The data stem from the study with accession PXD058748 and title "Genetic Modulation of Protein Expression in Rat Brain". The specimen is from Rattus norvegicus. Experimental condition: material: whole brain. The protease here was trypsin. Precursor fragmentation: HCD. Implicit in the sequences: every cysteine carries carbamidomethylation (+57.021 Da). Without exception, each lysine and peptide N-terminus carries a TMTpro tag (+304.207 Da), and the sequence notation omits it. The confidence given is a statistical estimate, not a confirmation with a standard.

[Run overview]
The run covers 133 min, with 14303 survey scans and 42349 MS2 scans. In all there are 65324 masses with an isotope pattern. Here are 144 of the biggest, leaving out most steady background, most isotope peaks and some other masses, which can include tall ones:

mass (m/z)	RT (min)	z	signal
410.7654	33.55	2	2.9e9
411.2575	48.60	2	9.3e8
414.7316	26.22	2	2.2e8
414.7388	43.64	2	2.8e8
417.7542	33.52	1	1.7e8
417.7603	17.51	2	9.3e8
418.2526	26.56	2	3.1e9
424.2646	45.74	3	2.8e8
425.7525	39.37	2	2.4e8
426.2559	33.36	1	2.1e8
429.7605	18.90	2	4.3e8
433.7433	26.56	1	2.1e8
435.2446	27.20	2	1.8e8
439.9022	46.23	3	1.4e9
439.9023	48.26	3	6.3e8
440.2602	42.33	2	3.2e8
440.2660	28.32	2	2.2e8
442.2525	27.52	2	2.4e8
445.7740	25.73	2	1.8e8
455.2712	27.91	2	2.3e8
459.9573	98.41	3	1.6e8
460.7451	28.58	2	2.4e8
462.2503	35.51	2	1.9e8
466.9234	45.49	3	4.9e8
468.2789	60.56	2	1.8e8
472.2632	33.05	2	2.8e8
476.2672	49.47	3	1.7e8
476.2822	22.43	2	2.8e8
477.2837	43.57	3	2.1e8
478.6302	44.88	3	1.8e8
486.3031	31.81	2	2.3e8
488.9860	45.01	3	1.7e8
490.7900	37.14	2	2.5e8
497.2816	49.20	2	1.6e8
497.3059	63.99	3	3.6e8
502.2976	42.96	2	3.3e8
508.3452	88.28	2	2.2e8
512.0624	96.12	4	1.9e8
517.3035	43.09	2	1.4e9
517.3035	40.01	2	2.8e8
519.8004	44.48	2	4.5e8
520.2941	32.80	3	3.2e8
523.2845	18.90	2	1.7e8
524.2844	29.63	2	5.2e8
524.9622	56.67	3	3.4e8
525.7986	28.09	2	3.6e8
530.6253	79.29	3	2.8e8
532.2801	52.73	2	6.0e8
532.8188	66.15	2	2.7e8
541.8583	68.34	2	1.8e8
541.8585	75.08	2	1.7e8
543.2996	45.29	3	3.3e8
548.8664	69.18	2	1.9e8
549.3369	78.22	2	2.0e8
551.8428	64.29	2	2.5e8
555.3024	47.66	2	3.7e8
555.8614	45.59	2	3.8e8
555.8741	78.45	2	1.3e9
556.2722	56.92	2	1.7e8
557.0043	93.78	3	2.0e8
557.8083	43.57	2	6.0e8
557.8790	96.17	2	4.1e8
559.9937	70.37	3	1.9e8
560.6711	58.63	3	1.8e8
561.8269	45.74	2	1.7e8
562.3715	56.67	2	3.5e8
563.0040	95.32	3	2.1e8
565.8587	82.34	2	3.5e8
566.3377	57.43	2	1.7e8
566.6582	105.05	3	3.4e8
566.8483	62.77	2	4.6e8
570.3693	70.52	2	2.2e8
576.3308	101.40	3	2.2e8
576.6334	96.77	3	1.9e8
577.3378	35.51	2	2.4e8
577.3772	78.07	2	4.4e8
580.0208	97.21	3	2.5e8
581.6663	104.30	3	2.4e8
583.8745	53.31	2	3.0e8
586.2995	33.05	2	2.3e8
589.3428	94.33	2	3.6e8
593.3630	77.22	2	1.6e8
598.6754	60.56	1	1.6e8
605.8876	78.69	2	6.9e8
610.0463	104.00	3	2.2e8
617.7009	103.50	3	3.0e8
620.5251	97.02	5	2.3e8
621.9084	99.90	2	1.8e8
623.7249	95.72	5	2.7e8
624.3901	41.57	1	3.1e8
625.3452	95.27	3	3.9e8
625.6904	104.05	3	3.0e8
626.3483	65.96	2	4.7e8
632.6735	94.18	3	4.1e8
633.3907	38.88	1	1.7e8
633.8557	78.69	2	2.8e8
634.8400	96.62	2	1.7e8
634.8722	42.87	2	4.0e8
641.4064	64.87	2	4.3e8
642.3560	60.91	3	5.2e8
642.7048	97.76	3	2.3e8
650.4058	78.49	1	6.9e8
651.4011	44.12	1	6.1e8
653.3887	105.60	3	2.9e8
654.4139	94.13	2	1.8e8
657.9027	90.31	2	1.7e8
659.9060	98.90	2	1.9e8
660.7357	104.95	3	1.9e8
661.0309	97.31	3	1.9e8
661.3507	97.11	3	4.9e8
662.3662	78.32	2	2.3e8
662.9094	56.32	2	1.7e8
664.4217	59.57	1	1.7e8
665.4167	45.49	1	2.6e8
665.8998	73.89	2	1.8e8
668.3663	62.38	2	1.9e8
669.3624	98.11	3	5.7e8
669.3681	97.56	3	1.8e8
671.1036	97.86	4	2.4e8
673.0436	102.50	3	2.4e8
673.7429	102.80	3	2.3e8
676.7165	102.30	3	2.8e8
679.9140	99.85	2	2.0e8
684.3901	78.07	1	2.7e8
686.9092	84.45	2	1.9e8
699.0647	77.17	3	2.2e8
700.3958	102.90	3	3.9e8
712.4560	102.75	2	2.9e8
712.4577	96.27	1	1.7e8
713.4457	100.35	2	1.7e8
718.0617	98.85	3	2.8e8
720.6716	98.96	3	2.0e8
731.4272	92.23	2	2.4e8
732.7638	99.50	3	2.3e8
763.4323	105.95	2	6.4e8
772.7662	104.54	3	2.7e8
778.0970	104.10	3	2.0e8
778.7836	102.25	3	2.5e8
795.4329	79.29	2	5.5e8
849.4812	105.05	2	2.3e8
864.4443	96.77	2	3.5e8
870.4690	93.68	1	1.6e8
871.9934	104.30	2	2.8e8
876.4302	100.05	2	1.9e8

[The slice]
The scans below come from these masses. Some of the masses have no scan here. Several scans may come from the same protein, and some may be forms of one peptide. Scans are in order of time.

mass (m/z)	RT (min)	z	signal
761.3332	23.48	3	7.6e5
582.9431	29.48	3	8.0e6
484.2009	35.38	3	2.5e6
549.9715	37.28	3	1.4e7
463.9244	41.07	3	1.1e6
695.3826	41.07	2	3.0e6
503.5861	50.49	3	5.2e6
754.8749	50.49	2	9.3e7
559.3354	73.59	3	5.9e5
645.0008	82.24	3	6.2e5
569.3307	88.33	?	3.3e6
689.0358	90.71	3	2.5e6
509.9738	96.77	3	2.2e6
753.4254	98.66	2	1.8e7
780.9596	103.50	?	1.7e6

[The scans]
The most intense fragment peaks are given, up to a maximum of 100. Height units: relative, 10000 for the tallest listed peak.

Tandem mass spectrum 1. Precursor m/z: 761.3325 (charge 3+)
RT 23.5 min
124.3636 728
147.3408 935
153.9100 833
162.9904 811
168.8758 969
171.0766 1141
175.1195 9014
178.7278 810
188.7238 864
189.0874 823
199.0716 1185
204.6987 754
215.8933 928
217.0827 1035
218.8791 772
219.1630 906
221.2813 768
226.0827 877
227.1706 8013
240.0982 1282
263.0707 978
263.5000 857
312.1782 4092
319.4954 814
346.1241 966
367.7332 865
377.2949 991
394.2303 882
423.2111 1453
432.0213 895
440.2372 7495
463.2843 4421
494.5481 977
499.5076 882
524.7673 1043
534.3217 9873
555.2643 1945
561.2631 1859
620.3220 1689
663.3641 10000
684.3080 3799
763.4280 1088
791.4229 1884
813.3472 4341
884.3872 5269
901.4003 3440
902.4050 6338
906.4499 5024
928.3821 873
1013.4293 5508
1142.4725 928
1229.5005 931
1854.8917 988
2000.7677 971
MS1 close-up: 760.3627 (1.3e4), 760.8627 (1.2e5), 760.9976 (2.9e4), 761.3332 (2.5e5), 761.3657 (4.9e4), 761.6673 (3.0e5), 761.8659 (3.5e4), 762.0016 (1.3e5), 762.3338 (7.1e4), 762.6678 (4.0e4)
Best hit: GTAEQDM(ox)SEEAEEDQHR
Chance of being right: 99%
Interpreted peaks: y1 175.1195, int SE-CO 189.0874, int SE-H2O 199.0716, int SE 217.0827, int DM(ox) 263.0707, y2 312.1782, int SEE 346.1241, y3-NH3 423.2111, y3 440.2372, b2 463.2843, b3 534.3217, y4 555.2643, b4 663.3641, y5 684.3080, a5 763.4280, b5 791.4229, y6 813.3472, y7 884.3872, b6 906.4499, y8 1013.4293, y9 1142.4725, y10 1229.5005

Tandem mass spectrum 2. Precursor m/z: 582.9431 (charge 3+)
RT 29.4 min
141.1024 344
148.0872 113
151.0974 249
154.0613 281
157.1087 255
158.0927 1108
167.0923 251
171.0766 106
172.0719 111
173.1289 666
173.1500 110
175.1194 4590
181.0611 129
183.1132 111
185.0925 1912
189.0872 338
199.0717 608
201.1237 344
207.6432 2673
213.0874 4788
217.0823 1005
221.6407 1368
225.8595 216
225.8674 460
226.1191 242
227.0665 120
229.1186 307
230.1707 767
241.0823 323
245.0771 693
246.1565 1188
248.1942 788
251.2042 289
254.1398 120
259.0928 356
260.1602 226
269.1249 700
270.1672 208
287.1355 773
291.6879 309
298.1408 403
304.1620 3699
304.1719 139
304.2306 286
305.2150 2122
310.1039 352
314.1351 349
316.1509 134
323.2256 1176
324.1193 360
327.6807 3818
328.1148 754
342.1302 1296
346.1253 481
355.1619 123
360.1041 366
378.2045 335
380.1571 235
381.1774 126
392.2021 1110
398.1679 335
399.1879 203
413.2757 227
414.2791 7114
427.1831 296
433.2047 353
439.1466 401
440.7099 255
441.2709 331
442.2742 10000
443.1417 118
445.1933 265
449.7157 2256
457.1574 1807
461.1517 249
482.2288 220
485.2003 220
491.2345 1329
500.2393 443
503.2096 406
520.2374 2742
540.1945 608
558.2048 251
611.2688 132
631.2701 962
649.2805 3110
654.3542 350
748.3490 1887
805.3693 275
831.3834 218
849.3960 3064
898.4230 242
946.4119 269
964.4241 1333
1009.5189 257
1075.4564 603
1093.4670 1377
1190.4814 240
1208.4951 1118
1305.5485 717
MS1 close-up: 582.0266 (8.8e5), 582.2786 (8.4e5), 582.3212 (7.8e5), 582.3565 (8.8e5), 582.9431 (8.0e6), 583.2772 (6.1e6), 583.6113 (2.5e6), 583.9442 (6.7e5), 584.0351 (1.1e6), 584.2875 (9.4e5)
Best hit: HPDEDTVESEER
Chance of being right: 99%
Interpreted peaks: y1-H2O 157.1087, y1-NH3 158.0927, int TV-CO 173.1289, y1 175.1194, int TV-H2O 183.1132, int PD-CO 185.0925, int DT-CO 189.0872, int DT-H2O 199.0717, int TV 201.1237, int PD 213.0874, int DT 217.0823, b1++ 221.6407, int DE-H2O 227.0665, int VE 229.1186, int EE-H2O 241.0823, int DE 245.0771, int EE 259.0928, b2++ 270.1672, y2-NH3 287.1355, int DTV-H2O 298.1408, y2 304.1620, intact tag 305.2150, int DTV 316.1509, int PDE-H2O 324.1193, b3++ 327.6807, int EDT-H2O 328.1148, int PDE 342.1302, int EDT 346.1253, int DED 360.1041, b4++ 392.2021, a1 414.2791, y3 433.2047, b5-H2O++ 440.7099, b1 442.2742, int EDTV 445.1933, b5++ 449.7157, int PDED 457.1574, int DEDT 461.1517, b6-H2O++ 491.2345, b6++ 500.2393, y4-NH3 503.2096, y4 520.2374, int PDEDT 558.2048, y5-H2O 631.2701, y5 649.2805, b3 654.3542, y6 748.3490, y7-H2O 831.3834, y7 849.3960, b5 898.4230, y8-H2O 946.4119, y8 964.4241, y9-H2O 1075.4564, y9 1093.4670, y10-H2O 1190.4814, y10 1208.4951, y11 1305.5485

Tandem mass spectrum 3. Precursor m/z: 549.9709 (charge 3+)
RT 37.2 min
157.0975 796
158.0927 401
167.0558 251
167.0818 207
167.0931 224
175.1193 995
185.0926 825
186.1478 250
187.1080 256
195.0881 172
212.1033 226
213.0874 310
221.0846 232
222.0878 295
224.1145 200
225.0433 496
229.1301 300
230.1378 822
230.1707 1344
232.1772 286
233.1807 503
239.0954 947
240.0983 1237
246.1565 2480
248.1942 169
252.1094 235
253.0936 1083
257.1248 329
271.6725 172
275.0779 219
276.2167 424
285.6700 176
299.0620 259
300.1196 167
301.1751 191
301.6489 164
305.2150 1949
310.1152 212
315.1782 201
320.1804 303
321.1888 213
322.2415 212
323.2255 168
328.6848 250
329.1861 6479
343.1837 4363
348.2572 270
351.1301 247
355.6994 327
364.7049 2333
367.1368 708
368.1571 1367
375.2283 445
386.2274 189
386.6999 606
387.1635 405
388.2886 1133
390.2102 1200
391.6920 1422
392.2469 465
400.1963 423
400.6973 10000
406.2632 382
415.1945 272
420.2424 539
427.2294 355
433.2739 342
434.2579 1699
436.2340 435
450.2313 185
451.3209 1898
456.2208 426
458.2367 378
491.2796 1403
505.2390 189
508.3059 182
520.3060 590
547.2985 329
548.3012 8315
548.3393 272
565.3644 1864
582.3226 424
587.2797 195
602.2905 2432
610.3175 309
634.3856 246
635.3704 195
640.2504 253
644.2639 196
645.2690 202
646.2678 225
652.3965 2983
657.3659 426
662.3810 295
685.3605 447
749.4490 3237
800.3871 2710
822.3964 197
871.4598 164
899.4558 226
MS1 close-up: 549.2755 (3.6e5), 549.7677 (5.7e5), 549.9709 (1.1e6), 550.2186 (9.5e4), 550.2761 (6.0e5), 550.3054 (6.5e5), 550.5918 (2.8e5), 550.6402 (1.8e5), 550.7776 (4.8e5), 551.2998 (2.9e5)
Best hit: EGGHDVPSNK
Chance of being right: 99%
Interpreted peaks: int PS-CO 157.0975, int PS-H2O 167.0818, int GH-CO 167.0931, int PS 185.0926, int GH 195.0881, int GGH 252.1094, int HD 253.0936, intact tag 305.2150, int GHD 310.1152, b4++ 343.1837, int GGHD 367.1368, y4++ 375.2283, b5-H2O++ 391.6920, b5++ 400.6973, a1 406.2632, b1 434.2579, b6++ 450.2313, y1 451.3209, b2 491.2796, a3 520.3060, b3 548.3012, y2-NH3 548.3393, y2 565.3644, y3-H2O 634.3856, y3-NH3 635.3704, y3 652.3965, a4 657.3659, b4 685.3605, y4 749.4490, b5 800.3871, a6 871.4598, b6 899.4558

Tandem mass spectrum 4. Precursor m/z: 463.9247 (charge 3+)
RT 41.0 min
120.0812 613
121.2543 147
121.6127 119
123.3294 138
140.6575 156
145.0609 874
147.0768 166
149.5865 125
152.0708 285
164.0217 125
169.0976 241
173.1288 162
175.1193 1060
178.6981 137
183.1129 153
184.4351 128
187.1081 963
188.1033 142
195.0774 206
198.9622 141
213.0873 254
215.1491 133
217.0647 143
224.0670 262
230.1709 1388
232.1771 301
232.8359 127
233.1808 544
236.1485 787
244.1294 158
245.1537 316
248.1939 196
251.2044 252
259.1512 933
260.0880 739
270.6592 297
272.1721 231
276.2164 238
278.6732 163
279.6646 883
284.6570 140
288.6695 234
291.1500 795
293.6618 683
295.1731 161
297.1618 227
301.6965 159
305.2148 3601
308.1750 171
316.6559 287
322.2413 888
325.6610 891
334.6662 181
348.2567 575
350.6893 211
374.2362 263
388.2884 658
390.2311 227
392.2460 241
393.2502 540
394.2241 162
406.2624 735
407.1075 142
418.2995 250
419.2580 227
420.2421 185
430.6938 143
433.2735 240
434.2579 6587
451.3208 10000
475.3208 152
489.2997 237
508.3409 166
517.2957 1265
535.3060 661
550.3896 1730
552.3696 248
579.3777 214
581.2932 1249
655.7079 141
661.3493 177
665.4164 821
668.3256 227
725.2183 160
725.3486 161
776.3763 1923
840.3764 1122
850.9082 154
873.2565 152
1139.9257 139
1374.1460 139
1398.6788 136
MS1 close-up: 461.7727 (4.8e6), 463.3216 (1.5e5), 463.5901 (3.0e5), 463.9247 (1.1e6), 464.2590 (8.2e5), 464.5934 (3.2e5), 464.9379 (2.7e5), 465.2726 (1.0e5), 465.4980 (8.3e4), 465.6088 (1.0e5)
Best hit: EM(ox)SGDVK
Chance of being right: 99%
Interpreted peaks: int SG 145.0609, int SGD 260.0880, intact tag 305.2148, a1 406.2624, b1 434.2579, y1 451.3208, b2-CH4SO 517.2957, y2 550.3896, b2 581.2932, b4-CH4SO 661.3493, y3 665.4164, b3 668.3256, b4 725.3486, b5-CH4SO 776.3763, b5 840.3764

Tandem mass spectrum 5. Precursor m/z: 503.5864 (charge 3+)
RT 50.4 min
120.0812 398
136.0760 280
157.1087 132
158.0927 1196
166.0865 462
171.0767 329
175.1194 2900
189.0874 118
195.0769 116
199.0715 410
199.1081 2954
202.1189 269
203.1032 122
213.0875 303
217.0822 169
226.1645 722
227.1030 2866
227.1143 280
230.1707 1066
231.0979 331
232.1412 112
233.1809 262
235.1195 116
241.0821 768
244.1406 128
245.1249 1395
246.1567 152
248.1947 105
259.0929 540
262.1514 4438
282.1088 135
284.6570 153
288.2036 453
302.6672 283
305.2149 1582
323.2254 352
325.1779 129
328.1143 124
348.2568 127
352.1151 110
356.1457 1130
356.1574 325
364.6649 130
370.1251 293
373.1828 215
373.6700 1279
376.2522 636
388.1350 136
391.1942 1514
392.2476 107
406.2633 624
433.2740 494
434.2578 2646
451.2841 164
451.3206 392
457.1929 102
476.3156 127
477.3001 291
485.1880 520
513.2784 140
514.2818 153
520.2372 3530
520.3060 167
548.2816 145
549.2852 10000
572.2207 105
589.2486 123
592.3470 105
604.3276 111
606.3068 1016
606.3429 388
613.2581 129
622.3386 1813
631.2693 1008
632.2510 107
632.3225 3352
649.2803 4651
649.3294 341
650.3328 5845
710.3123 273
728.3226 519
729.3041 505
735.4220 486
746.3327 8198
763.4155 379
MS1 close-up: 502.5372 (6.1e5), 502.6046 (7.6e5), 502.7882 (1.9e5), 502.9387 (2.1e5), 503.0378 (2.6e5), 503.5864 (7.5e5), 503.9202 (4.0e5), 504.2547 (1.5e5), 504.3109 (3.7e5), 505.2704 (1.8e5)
Best hit: EDTLPEEESR
Chance of being right: 99%
Interpreted peaks: y1-H2O 157.1087, y1-NH3 158.0927, y1 175.1194, int DT-CO 189.0874, int DT-H2O 199.0715, int PE-CO 199.1081, int DT 217.0822, int PE 227.1030, int EE-CO 231.0979, int EE-H2O 241.0821, y2-H2O 244.1406, y2-NH3 245.1249, int EE 259.0929, y2 262.1514, intact tag 305.2149, int PEE 356.1457, y6-H2O++ 364.6649, int EEE-H2O 370.1251, y3-H2O 373.1828, y6++ 373.6700, int EEE 388.1350, y3 391.1942, a1 406.2633, b1 434.2578, int PEEE 485.1880, y4 520.2372, b2 549.2852, int PEEES 572.2207, a3 622.3386, y5-H2O 631.2693, y5-NH3 632.2510, b3-H2O 632.3225, y5 649.2803, b3 650.3328, y6-H2O 728.3226, y6-NH3 729.3041, a4 735.4220, y6 746.3327, b4 763.4155

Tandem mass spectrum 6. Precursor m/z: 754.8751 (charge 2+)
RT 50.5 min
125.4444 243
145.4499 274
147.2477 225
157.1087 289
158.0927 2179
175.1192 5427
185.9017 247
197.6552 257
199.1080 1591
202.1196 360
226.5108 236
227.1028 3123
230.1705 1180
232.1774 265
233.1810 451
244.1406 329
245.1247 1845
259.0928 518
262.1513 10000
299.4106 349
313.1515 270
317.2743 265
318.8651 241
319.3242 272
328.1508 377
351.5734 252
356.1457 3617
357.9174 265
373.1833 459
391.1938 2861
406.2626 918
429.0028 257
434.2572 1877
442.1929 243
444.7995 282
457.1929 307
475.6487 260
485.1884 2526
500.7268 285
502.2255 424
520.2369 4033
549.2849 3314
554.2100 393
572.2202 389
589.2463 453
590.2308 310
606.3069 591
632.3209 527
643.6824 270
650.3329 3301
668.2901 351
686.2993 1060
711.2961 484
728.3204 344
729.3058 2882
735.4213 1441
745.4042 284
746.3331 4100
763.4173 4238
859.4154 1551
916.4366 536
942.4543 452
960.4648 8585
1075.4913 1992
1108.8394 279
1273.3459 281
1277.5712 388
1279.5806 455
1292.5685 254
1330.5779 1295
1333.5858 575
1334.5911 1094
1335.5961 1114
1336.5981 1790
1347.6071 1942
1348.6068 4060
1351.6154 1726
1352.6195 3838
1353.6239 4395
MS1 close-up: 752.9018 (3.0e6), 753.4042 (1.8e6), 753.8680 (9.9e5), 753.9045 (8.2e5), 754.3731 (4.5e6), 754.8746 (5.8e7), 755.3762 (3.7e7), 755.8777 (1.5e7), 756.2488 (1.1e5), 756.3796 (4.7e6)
Same neutral mass as scan 5, at another charge and at about the same time. Shared peaks include scan 5's b2, b3, b4, y1, y2, y3, y4 and y6.
Best hit: EDTLPEEESR
Chance of being right: 99%
Interpreted peaks: y1-H2O 157.1087, y1-NH3 158.0927, y1 175.1192, int PE-CO 199.1080, int PE 227.1028, y2-H2O 244.1406, y2-NH3 245.1247, int EE 259.0928, y2 262.1513, int PEE 356.1457, y3-H2O 373.1833, y3 391.1938, a1 406.2626, b1 434.2572, int PEEE 485.1884, y4-H2O 502.2255, y4 520.2369, b2 549.2849, int PEEES 572.2202, b3-H2O 632.3209, b3 650.3329, y6-H2O 728.3204, y6-NH3 729.3058, a4 735.4213, b4-H2O 745.4042, y6 746.3331, b4 763.4173, y7 859.4154, y8-H2O 942.4543, y8 960.4648, y9 1075.4913

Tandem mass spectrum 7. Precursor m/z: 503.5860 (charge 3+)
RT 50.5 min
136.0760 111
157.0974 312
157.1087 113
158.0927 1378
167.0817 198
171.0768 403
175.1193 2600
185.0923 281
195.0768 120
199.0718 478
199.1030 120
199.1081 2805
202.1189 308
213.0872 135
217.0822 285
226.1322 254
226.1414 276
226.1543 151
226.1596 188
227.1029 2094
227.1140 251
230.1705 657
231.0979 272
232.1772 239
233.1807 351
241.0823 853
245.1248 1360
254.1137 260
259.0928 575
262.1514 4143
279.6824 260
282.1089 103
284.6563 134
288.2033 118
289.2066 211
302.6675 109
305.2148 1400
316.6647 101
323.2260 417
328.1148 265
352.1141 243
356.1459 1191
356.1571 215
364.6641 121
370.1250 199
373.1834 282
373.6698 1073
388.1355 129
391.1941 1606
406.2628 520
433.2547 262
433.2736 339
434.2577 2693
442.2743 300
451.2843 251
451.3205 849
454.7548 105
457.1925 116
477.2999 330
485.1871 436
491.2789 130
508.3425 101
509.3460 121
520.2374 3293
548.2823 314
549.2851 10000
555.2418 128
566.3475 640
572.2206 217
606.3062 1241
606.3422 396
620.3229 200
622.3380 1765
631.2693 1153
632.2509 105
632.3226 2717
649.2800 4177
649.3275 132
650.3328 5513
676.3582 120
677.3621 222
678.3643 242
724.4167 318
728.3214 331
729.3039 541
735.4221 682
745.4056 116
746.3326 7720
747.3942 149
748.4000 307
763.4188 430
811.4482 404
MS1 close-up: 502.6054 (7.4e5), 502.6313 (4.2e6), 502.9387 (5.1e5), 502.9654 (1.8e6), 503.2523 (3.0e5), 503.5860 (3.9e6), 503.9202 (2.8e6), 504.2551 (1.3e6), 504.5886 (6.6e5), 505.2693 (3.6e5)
Same neutral mass as scan 6, in a different charge state and at about the same time. The peaks in common include that scan's b2, b3, b4, y1, y2, y3, y4 and y6.
Best hit: EDTLPEEESR
Chance of being right: 99%
Interpreted peaks: y1-H2O 157.1087, y1-NH3 158.0927, y1 175.1193, int DT-H2O 199.0718, int PE-CO 199.1081, int DT 217.0822, int PE 227.1029, int EE-CO 231.0979, int EE-H2O 241.0823, y2-NH3 245.1248, int EE 259.0928, y2 262.1514, intact tag 305.2148, int PEE 356.1459, y6-H2O++ 364.6641, int EEE-H2O 370.1250, y3-H2O 373.1834, y6++ 373.6698, int EEE 388.1355, y3 391.1941, a1 406.2628, b1 434.2577, int PEEE 485.1871, y4 520.2374, b2 549.2851, int PEEES 572.2206, a3 622.3380, y5-H2O 631.2693, y5-NH3 632.2509, b3-H2O 632.3226, y5 649.2800, b3 650.3328, y6-H2O 728.3214, y6-NH3 729.3039, a4 735.4221, b4-H2O 745.4056, y6 746.3326, b4 763.4188

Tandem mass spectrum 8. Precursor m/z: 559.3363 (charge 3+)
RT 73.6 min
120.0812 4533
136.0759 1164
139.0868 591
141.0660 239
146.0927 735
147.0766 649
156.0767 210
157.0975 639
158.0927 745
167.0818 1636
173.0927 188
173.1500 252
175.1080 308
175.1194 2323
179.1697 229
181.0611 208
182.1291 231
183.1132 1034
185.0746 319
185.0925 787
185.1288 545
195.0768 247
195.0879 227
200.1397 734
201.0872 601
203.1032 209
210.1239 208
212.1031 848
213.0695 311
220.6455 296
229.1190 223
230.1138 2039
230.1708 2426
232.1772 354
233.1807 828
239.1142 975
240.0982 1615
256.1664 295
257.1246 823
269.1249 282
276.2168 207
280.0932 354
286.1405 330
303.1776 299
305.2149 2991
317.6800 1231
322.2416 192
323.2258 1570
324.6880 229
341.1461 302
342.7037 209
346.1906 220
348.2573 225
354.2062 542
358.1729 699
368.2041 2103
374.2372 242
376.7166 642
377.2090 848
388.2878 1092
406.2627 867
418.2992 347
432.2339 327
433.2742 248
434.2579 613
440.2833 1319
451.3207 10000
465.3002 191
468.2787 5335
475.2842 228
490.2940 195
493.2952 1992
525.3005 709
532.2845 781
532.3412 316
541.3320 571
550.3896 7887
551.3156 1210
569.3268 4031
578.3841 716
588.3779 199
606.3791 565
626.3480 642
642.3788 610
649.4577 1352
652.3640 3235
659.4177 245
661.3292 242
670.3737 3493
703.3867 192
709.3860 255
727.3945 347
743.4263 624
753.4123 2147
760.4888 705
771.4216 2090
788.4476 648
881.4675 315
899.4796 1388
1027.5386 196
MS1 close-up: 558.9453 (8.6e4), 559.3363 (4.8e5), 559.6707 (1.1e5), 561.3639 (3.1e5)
Best hit: YTTTQQVVK
Chance of being right: 99%
Interpreted peaks: immonium Y 136.0759, int TT-CO 175.1080, int TT-H2O 185.0925, int TT 203.1032, int TQ-H2O 212.1031, int TQ 230.1138, int QQ 257.1246, intact tag 305.2149, int TQQ 358.1729, a1 440.2833, y1 451.3207, b1 468.2787, a2 541.3320, y2 550.3896, b2-H2O 551.3156, b2 569.3268, a3 642.3788, y3 649.4577, b3-H2O 652.3640, b3 670.3737, a4 743.4263, b4-H2O 753.4123, y4-NH3 760.4888, b4 771.4216, b5-H2O 881.4675, b5 899.4796, b6 1027.5386

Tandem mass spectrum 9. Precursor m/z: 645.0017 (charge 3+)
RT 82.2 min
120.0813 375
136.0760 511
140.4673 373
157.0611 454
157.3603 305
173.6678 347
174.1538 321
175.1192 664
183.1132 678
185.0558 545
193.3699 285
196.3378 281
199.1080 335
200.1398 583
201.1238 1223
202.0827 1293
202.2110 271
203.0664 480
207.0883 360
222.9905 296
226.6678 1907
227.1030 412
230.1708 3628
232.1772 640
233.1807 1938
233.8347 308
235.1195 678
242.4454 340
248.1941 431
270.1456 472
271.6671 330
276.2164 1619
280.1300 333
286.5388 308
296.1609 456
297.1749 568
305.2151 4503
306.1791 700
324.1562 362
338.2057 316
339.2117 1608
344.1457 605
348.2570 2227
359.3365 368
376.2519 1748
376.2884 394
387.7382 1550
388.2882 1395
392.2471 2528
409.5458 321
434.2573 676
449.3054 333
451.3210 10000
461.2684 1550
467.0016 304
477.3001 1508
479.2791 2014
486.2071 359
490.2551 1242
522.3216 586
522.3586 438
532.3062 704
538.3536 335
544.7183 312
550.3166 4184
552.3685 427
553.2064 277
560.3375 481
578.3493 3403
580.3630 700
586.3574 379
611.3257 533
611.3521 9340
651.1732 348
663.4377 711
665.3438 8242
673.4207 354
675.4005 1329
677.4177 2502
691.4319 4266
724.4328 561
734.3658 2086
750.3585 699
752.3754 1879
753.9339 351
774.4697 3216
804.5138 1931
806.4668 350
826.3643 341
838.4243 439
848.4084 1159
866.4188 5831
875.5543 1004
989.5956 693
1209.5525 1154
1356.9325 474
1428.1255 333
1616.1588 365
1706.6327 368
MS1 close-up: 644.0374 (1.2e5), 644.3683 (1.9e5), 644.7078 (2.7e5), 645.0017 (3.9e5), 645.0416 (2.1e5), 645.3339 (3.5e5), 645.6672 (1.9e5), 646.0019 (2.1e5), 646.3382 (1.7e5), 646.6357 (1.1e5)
Best hit: SSADSNLDDICK
Chance of being right: 99%
Interpreted peaks: int DS-H2O 185.0558, int SN 202.0827, int DS 203.0664, intact tag 305.2151, y2++ 306.1791, int LDD 344.1457, b1 392.2471, y1 451.3210, b2-H2O 461.2684, b2 479.2791, a3 522.3216, b3-H2O 532.3062, b3 550.3166, y2 611.3521, b4 665.3438, y3 724.4328, b5-H2O 734.3658, b5 752.3754, a6 838.4243, b6-H2O 848.4084, b6 866.4188, b9 1209.5525

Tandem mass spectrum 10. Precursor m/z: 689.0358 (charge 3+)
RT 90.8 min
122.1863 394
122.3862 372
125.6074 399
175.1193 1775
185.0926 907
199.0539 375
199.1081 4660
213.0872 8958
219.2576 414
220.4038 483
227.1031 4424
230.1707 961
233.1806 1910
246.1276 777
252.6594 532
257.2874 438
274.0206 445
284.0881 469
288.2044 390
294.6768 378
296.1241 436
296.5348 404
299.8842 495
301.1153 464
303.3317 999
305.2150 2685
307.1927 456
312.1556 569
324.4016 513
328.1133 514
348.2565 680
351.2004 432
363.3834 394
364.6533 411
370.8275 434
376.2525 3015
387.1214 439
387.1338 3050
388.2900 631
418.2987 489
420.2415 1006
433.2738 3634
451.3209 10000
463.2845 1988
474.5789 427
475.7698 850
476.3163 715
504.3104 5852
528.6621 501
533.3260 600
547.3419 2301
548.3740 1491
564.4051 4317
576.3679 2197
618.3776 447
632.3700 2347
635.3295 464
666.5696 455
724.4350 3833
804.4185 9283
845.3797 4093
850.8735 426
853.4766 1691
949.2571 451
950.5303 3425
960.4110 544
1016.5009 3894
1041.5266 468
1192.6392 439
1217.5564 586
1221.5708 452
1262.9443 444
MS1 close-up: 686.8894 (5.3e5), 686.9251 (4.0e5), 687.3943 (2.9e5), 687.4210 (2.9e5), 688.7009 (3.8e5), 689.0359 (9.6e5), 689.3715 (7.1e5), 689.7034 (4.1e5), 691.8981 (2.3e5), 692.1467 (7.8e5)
Best hit: AGAQGDPDVPECLK
Chance of being right: 99%
Interpreted peaks: int DP-CO 185.0926, int PE-CO 199.1081, int DP 213.0872, int PE 227.1031, int QGD 301.1153, intact tag 305.2150, int PDV 312.1556, int DPD 328.1133, a1 348.2565, b1 376.2525, int PEC 387.1338, b2 433.2738, y1 451.3209, y5++ 475.7698, a3 476.3163, b3 504.3104, y2 564.4051, b4 632.3700, y3 724.4350, b6 804.4185, y4 853.4766, y5 950.5303, b8 1016.5009

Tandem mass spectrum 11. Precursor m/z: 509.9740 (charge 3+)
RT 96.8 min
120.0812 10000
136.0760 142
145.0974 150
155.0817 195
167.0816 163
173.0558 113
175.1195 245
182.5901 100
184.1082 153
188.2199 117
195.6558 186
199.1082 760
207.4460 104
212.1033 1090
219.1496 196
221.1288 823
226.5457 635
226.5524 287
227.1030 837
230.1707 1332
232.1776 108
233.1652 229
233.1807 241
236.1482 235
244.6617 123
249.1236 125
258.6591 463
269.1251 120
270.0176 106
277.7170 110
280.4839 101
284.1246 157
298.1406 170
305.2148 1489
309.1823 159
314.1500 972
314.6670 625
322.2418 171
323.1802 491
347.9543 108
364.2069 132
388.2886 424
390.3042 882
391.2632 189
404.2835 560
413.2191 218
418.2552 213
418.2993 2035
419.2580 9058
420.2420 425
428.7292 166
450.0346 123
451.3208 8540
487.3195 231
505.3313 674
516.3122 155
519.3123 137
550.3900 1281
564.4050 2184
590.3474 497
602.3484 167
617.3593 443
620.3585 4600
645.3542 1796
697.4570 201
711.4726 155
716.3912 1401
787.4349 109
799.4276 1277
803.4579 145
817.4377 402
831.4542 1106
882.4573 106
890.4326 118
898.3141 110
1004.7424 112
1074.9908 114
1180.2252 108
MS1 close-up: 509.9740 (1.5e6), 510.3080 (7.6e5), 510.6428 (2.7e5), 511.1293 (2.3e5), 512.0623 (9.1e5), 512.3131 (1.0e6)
Best hit: NPEATFLK
Chance of being right: 99%
Interpreted peaks: immonium F 120.0812, int PE-CO 199.1082, int TF-CO 221.1288, int PE 227.1030, int TF 249.1236, int PEA 298.1406, intact tag 305.2148, a1 391.2632, b1 419.2580, y1 451.3208, b2 516.3122, y2 564.4050, a3 617.3593, b3 645.3542, y3 711.4726, b4 716.3912, b5-H2O 799.4276, b5 817.4377

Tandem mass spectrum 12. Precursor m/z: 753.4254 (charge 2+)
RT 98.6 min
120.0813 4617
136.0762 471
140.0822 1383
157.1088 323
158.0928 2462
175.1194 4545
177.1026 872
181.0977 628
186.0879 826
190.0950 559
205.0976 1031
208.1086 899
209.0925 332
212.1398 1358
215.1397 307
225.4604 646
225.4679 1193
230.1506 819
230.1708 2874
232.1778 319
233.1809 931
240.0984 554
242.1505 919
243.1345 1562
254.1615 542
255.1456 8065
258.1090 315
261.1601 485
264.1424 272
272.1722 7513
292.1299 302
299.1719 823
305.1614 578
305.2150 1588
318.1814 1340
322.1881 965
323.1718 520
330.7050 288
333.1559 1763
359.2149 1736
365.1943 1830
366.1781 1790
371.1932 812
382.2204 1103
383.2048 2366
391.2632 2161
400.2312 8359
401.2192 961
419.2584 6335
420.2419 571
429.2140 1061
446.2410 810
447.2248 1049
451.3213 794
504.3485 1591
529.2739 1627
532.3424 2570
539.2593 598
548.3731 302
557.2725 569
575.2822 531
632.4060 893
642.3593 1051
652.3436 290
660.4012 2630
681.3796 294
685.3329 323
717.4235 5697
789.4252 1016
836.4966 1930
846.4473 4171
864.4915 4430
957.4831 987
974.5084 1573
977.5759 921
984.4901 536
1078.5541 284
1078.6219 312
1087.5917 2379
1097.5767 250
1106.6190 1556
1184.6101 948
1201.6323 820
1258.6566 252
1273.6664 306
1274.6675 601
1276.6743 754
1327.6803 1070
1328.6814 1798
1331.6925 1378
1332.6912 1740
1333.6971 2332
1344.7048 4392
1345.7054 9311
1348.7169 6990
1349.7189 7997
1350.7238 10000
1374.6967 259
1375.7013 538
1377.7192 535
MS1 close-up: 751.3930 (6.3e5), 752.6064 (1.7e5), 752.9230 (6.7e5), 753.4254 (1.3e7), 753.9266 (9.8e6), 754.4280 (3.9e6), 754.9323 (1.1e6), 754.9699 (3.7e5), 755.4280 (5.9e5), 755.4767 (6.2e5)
Best hit: NLQGFLEQPR
Chance of being right: 99%
Interpreted peaks: immonium F 120.0813, y1-H2O 157.1088, y1-NH3 158.0928, y1 175.1194, int GF-CO 177.1026, int QG 186.0879, int GF 205.0976, int LE-CO 215.1397, int EQ-H2O 240.0984, int LQ 242.1505, int LE 243.1345, y2-H2O 254.1615, y2-NH3 255.1456, int EQ 258.1090, int FL 261.1601, y2 272.1722, int LQG 299.1719, intact tag 305.2150, int GFL 318.1814, int QGF 333.1559, int LEQ 371.1932, y3-H2O 382.2204, y3-NH3 383.2048, a1 391.2632, y3 400.2312, b1 419.2584, int LQGF 446.2410, int GFLE 447.2248, a2 504.3485, y4 529.2739, b2 532.3424, a3 632.4060, y5 642.3593, b3 660.4012, b4 717.4235, y6 789.4252, a5 836.4966, y7 846.4473, b5 864.4915, y8-NH3 957.4831, y8 974.5084, b6 977.5759, a7 1078.6219, y9 1087.5917, b7 1106.6190

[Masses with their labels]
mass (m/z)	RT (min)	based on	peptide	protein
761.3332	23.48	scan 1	GTAEQDM(ox)SEEAEEDQHR	Epb41l2
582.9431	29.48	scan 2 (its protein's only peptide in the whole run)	HPDEDTVESEER	Ppp4r2 (rests on one peptide)
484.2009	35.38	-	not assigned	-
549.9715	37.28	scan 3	EGGHDVPSNK	Tbl1x
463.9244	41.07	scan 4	EM(ox)SGDVK	Anxa6
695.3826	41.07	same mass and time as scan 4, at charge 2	EM(ox)SGDVK	Anxa6
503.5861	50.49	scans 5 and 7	EDTLPEEESR	Epb41l2
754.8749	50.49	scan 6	EDTLPEEESR	Epb41l2
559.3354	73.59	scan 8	YTTTQQVVK	Ubr4
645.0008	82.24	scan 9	SSADSNLDDICK	Washc5
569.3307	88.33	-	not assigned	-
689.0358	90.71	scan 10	AGAQGDPDVPECLK	Ubr4
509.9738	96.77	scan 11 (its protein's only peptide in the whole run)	NPEATFLK	Cracd (rests on one peptide)
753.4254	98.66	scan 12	NLQGFLEQPR	Ubr4
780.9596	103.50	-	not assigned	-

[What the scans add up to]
- Scans 1, 5, 6 and 7: 2 peptides of Erythrocyte membrane protein band 4.1-like 2 (Epb41l2, A0A0G2K162). These scans cover residues 115-124 and 875-891 of its 1048 residues.
- Scans 8, 10 and 12: 3 peptides of E3 ubiquitin-protein ligase UBR4 (Ubr4, Q2TL32). These scans cover residues 768-781, 3567-3575 and 5024-5033 of its 5194 residues.